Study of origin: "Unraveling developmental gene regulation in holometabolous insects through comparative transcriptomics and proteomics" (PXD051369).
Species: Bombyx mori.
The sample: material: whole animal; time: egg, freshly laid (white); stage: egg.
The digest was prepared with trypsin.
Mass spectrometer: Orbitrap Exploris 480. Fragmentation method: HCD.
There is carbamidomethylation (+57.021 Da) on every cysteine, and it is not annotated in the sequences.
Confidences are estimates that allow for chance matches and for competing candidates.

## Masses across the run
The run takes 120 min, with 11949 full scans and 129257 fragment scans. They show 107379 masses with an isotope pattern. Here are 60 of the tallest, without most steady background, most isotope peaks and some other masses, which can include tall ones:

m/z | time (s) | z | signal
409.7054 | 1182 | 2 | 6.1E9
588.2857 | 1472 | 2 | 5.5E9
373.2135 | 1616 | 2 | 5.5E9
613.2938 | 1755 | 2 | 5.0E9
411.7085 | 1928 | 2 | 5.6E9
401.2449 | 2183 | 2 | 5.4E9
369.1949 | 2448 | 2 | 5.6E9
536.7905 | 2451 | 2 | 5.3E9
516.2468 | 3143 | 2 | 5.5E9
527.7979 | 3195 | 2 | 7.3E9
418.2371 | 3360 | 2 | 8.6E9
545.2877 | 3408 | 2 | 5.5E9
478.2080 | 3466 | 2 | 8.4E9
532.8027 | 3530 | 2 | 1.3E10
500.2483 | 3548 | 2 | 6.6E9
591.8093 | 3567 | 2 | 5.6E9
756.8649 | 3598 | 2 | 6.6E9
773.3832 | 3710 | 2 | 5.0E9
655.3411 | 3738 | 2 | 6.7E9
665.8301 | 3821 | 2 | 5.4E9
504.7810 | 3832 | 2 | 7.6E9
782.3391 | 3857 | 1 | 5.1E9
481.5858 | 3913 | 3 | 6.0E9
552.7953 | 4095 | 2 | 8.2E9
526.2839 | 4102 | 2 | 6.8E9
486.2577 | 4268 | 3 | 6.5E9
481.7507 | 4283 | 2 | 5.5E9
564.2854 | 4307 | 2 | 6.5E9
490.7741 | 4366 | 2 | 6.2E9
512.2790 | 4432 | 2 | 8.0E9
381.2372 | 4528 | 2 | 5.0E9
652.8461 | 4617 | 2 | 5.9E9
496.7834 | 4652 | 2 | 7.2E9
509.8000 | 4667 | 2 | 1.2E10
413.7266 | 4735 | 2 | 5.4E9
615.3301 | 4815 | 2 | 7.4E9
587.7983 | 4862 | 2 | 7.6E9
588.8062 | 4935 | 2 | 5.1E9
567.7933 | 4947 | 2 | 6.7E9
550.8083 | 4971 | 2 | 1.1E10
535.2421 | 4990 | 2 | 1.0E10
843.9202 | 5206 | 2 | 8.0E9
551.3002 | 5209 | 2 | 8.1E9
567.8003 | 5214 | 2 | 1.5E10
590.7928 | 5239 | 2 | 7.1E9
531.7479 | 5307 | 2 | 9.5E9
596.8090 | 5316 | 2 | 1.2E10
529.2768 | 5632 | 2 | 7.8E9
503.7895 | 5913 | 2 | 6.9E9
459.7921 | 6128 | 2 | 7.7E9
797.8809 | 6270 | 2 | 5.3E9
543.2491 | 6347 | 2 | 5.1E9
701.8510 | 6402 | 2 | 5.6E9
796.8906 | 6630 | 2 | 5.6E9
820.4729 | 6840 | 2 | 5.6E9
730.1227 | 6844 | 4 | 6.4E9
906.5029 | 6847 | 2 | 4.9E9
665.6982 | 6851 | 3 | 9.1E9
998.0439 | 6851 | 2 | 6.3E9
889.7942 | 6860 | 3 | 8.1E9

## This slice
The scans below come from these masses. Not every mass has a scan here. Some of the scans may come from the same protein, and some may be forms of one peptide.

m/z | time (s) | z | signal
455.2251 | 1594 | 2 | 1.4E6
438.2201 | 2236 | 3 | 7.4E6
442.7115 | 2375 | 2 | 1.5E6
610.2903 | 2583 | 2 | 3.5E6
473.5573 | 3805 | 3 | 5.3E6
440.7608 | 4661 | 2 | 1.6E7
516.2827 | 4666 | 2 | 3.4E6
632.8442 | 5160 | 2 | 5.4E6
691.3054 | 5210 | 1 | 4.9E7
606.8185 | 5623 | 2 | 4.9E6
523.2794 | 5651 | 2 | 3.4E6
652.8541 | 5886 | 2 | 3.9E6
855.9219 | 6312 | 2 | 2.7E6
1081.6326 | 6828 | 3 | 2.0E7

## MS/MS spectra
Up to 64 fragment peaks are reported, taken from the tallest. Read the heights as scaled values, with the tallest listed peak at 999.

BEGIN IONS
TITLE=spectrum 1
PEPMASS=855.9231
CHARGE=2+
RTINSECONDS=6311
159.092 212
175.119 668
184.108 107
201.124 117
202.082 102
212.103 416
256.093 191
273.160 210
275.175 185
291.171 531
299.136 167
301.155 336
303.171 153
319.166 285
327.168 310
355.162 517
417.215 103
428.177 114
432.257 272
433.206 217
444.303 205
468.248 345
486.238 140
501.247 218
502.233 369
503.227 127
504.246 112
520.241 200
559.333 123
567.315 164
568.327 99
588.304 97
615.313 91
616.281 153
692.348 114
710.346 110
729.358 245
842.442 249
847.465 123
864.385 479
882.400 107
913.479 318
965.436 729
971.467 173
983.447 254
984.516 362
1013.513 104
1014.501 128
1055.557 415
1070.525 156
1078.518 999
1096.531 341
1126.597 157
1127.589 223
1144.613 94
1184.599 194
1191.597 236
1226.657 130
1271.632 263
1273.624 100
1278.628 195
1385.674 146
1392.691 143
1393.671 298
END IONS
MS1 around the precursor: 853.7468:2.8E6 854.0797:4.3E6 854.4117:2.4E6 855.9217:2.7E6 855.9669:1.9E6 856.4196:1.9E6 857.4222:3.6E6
Fragment matches: 175.119: y1, 501.247: y3, 729.358: y5, 842.442: y6, 913.479: y7, 984.516: y8, 1055.557: y9, 1184.599: y10, 1271.632: y11, 1385.674: y12, 201.124: a2, 299.136: int. PNS, 428.177: int. PNSE
Likeliest peptide: LDPNSEAAAILDYYR
Est. probability: 99%
Other possibilities: none

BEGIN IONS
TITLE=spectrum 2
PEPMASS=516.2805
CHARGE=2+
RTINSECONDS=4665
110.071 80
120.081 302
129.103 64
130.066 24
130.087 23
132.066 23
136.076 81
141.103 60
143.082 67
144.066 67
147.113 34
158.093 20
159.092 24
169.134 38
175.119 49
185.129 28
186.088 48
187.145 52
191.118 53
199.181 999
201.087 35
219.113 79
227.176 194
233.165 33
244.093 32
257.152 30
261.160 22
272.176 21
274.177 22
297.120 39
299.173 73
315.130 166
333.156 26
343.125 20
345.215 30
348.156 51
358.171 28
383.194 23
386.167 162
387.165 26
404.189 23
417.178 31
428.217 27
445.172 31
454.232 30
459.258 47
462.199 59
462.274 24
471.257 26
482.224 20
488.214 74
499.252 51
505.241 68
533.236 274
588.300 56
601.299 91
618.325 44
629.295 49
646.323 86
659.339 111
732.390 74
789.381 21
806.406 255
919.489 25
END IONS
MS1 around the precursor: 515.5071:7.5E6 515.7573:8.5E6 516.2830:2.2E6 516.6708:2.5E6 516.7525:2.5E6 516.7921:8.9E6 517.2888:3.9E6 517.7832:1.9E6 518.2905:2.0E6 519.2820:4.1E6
Fragment matches: 175.119: y1, 732.390: y6, 158.093: y1-NH3, 272.176: a2, 159.092: imm W
Likeliest peptide: LWTEVIDR
Est. probability: 30%
Other possibilities: none of these - 70%

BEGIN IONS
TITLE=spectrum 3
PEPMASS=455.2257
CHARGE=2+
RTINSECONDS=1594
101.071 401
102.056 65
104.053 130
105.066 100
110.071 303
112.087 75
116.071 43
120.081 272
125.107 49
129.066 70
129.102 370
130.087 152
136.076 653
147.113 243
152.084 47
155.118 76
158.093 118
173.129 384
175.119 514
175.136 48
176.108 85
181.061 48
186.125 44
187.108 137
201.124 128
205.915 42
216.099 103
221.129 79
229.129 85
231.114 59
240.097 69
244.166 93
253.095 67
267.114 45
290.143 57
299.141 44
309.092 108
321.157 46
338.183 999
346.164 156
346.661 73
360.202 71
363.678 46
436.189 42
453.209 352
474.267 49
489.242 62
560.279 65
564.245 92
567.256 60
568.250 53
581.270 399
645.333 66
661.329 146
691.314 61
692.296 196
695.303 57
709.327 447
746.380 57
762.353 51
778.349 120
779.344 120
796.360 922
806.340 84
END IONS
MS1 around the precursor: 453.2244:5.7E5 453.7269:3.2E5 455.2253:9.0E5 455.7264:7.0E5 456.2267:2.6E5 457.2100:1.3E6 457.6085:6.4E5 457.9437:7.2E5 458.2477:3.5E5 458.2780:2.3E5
Fragment matches: 175.119: y1, 338.183: y2, 453.209: y3, 581.270: y4, 709.327: y5, 796.360: y6, 201.124: b2, 158.093: y1-NH3, 321.157: y2-NH3, 564.245: y4-NH3, 691.314: y5-H2O, 692.296: y5-NH3, 346.164: y5-H2O²⁺, 778.349: y6-H2O, 173.129: a2, 216.099: int. SQ, 101.071: imm Q, 112.087: imm R-NH3, 136.076: imm Y
Likeliest peptide: LSQQDYR
Est. probability: 99%
Other possibilities: none

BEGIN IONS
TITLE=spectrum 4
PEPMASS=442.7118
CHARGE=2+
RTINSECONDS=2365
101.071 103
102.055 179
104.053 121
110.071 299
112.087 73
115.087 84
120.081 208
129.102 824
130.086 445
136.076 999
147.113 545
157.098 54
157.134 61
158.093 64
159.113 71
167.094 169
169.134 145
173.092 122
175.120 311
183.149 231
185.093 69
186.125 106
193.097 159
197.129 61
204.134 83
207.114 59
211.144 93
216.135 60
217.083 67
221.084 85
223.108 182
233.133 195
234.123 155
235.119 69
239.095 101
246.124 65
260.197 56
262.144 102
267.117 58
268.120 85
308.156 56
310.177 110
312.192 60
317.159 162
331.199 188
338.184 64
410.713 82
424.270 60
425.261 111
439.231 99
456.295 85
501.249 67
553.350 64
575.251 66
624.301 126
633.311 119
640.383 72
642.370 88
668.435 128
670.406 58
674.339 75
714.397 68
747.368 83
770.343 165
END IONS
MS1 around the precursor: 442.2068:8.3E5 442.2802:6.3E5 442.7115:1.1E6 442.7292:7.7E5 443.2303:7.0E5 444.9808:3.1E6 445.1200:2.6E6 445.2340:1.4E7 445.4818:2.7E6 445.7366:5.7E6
Fragment matches: 147.113: y1, 262.144: y2, 624.301: y5, 129.102: y1-H2O, 130.086: y1-NH3, 197.129: b2-CH4SO, 233.133: a2, 410.713: precursor-CH4SO²⁺, 104.053: imm M, 120.081: imm F
Likeliest peptide: M(+15.99)ITNFDK
Est. probability: 55%
Other possibilities: none of these - 45%

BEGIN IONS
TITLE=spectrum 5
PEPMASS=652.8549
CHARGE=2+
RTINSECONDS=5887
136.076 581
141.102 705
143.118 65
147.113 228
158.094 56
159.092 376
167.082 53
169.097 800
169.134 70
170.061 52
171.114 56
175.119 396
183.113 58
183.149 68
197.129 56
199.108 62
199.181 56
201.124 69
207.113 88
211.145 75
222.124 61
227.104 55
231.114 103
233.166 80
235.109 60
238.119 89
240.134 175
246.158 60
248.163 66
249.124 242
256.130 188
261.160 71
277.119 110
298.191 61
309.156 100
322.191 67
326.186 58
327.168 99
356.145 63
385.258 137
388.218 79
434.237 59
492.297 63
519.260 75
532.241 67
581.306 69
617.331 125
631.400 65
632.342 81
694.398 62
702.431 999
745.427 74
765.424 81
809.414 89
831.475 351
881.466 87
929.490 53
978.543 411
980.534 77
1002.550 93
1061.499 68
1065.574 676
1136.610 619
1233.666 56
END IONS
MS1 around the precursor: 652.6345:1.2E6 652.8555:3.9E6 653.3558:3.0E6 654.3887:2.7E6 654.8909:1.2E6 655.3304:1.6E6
Fragment matches: 175.119: y1, 246.158: y2, 492.297: y4, 702.431: y6, 831.475: y7, 978.543: y8, 1065.574: y9, 1136.610: y10, 1233.666: y11, 617.331: y11²⁺, 169.097: b2, 240.134: b3, 327.168: b4, 158.094: y1-NH3, 222.124: b3-H2O, 309.156: b4-H2O, 141.102: a2, 143.118: int. VA-CO, 171.114: int. VA, 183.149: int. PL-CO, 199.108: int. EP-CO, 207.113: int. SF-CO, 211.145: int. PL, 227.104: int. EP, 233.166: int. LF-CO, 235.109: int. SF, 238.119: int. PAS-H2O, 256.130: int. PAS, 261.160: int. LF, 532.241: int. PASFE
Likeliest peptide: APASFEPLFVAR
Est. probability: 99%
Other possibilities: none
Further peaks fit a co-eluting peptide: EFLDGGEFDHDLFTSAR [z=3] - 277.119: b2, 434.237: y4, 581.306: y5, 809.414: y7, 1061.499: y9

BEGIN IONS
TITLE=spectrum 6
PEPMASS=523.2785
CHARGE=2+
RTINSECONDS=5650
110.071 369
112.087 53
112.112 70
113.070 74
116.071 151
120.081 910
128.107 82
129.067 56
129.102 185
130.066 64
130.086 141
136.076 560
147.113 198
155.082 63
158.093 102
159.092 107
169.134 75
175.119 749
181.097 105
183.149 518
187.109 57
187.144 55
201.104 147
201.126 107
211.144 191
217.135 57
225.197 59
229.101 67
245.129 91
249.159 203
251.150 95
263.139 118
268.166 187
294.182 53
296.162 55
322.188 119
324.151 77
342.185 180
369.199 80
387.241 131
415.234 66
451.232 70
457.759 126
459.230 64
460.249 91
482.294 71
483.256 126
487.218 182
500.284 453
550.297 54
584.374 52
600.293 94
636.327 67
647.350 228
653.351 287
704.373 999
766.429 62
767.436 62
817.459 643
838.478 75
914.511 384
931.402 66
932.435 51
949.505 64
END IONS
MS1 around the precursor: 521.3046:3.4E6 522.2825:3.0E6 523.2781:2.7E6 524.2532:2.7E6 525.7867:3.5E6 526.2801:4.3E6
Fragment matches: 175.119: y1, 500.284: y4, 647.350: y5, 704.373: y6, 817.459: y7, 914.511: y8, 457.759: y8²⁺, 229.101: b2, 342.185: b3, 158.093: y1-NH3, 483.256: y4-NH3, 201.104: a2, 183.149: int. PL-CO, 211.144: int. PL, 217.135: int. FP-CO, 245.129: int. FP, 268.166: int. PLG, 415.234: int. PLGF, 112.087: imm R-NH3, 120.081: imm F
Likeliest peptide: MPLGFPLDR
Est. probability: 99%
Other possibilities: none

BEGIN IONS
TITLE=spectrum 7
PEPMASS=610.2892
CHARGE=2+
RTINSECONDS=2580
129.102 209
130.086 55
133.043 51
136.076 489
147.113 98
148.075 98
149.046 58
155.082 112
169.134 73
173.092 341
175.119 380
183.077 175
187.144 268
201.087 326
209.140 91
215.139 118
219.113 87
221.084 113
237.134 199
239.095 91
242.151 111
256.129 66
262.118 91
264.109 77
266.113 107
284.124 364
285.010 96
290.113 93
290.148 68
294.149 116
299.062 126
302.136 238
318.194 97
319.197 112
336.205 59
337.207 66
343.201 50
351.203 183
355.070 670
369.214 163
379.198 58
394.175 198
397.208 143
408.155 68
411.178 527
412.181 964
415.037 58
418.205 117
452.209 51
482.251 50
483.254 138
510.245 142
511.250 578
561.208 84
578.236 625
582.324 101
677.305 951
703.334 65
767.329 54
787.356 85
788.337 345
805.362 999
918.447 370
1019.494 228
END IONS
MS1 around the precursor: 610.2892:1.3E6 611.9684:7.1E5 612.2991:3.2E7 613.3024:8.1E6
Fragment matches: 175.119: y1, 290.148: y2, 418.205: y3, 578.236: y4, 677.305: y5, 805.362: y6, 918.447: y7, 1019.494: y8, 201.087: b2, 302.136: b3, 561.208: y4-NH3, 787.356: y6-H2O, 788.337: y6-NH3, 183.077: b2-H2O, 284.124: b3-H2O, 397.208: b4-H2O, 173.092: a2, 187.144: int. TL-CO, 215.139: int. TL, 242.151: int. LQ, 343.201: int. TLQ, 133.043: imm C(cam)
Likeliest peptide: EATLQVCQDR
Est. probability: 99%
Other possibilities: none

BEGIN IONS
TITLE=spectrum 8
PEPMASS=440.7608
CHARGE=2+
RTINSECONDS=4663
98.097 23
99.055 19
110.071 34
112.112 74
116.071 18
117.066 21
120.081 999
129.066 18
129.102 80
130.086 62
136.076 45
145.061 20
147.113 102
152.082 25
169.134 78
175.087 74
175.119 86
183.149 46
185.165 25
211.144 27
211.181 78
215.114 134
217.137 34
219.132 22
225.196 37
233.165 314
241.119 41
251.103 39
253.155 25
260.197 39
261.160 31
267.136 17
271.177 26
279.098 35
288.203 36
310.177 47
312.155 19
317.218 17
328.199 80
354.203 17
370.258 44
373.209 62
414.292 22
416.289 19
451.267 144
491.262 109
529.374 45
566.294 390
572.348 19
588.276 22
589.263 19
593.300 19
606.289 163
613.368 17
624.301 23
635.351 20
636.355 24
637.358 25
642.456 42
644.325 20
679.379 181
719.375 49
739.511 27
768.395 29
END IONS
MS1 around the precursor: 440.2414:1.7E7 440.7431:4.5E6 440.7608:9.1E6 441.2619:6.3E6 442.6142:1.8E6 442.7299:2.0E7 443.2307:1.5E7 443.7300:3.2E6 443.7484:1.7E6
Fragment matches: no assignments
Likeliest peptide: unidentified

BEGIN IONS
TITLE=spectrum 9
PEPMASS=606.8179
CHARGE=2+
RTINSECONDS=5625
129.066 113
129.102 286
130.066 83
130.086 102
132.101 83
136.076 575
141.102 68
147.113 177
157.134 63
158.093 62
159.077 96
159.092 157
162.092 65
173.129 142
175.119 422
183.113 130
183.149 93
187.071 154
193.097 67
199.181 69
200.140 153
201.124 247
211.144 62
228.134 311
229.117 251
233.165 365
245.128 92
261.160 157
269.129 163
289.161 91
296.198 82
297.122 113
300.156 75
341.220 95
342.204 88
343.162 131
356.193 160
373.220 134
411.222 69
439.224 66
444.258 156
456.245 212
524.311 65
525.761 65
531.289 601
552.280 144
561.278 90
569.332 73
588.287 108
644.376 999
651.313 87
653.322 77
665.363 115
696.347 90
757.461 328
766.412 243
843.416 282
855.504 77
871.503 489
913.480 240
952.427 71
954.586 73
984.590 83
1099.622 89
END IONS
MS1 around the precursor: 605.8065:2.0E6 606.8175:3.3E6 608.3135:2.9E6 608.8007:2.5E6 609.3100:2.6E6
Fragment matches: 175.119: y1, 552.280: y4, 665.363: y5, 766.412: y6, 913.480: y7, 187.071: b2, 300.156: b3, 158.093: y1-NH3, 159.077: a2, 136.076: imm Y
Likeliest peptide: GEIFTLYVDR
Est. probability: 99%
Other possibilities: none

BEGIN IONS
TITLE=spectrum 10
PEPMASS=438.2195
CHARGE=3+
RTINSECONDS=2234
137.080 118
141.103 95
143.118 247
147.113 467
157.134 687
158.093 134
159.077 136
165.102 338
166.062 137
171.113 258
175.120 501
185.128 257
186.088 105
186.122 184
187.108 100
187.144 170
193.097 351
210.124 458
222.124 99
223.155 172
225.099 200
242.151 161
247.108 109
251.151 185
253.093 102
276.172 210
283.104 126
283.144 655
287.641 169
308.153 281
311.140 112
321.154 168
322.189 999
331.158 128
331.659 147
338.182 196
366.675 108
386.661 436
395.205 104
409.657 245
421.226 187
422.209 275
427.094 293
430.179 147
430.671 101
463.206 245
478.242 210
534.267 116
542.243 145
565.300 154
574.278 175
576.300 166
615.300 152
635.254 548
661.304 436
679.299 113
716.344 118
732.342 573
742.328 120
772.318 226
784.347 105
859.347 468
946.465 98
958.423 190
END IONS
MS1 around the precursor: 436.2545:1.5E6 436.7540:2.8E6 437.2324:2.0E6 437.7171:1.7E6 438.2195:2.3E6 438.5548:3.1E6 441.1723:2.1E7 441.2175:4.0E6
Fragment matches: 147.113: y1, 534.267: y4, 251.151: b2, 223.155: a2
Likeliest peptide: IHIHDYQCVK
Est. probability: 90%
Other possibilities: none

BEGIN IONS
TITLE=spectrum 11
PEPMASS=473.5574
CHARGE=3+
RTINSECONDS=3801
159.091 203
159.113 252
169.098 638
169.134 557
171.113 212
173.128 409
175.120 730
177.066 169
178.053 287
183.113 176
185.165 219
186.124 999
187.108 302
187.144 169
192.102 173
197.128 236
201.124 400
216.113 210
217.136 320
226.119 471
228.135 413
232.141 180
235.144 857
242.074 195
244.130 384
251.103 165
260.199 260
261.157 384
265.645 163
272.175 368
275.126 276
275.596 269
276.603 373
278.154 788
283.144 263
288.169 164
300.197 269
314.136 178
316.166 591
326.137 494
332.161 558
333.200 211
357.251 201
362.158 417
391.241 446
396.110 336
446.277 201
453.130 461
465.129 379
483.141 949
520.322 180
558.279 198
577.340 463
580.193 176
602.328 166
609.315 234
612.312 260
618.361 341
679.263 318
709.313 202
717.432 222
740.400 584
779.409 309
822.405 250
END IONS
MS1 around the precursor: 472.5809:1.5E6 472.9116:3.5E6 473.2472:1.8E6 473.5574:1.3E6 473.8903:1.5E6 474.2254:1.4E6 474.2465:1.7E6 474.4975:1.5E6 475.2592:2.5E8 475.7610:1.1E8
Fragment matches: no assignments
Likeliest peptide: not identified

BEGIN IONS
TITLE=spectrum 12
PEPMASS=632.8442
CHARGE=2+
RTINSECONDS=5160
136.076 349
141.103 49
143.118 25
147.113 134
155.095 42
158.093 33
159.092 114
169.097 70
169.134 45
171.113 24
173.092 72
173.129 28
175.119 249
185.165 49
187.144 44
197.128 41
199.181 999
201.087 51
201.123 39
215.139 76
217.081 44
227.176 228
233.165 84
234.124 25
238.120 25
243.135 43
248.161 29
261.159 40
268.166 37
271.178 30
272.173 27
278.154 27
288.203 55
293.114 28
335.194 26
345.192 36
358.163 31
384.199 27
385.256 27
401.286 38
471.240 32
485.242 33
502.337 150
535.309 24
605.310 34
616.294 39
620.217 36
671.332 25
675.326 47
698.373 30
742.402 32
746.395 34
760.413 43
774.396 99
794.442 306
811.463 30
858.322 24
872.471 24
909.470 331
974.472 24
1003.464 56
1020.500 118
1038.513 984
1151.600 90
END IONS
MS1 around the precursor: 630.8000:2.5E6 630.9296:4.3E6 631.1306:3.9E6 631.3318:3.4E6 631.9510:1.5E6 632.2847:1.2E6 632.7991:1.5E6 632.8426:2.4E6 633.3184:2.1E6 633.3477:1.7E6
Fragment matches: 175.119: y1, 288.203: y2, 401.286: y3, 502.337: y4, 794.442: y6, 909.470: y7, 1038.513: y8, 1151.600: y9, 227.176: b2, 158.093: y1-NH3, 271.178: y2-NH3, 1020.500: y8-H2O, 616.294: b5-H2O, 199.181: a2, 187.144: int. TI-CO, 197.128: int. TI-H2O, 215.139: int. TI, 243.135: int. IE, 293.114: int. YE, 358.163: int. IED, 136.076: imm Y
Likeliest peptide: LIEDYETIIR
Est. probability: 99%
Other possibilities: none

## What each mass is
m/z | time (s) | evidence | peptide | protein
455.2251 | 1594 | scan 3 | LSQQDYR | Inositol 1,4,5-trisphosphate receptor (A0A8R2M816)
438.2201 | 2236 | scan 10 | IHIHDYQCVK | Inositol 1,4,5-trisphosphate receptor (A0A8R2M816)
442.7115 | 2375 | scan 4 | M(+15.99)ITNFDK (uncertain) | COP9 signalosome complex subunit 8 (A0A8R2HS66), if the peptide is right
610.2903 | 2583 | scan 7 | EATLQVCQDR | COP9 signalosome complex subunit 8 (A0A8R2HS66)
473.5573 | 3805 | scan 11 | no label | -
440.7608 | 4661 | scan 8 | no label | -
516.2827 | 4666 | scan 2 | LWTEVIDR (only a guess) | Inositol 1,4,5-trisphosphate receptor (A0A8R2M816), if the peptide is right
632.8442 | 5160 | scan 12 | LIEDYETIIR | Uncharacterized protein (A0A8R2AQY1)
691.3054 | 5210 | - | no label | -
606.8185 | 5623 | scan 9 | GEIFTLYVDR | Uncharacterized protein (A0A8R2AQY1)
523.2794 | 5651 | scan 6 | MPLGFPLDR | Uncharacterized protein (A0A8R2AQY1)
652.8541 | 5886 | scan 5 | APASFEPLFVAR | Inositol 1,4,5-trisphosphate receptor (A0A8R2M816)
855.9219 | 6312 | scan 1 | LDPNSEAAAILDYYR | Inositol 1,4,5-trisphosphate receptor (A0A8R2M816)
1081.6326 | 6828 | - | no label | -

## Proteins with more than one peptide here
- Scans 1, 3, 5 and 10: 4 peptides of Inositol 1,4,5-trisphosphate receptor (A0A8R2M816). These scans cover residues 559-565, 717-731, 811-820 and 2552-2563 of its 2750 residues. Scan 2 may belong here too.
- Scans 6, 9 and 12: 3 peptides of Uncharacterized protein (A0A8R2AQY1). These scans cover residues 89-98, 327-336 and 663-671 of its 743 residues.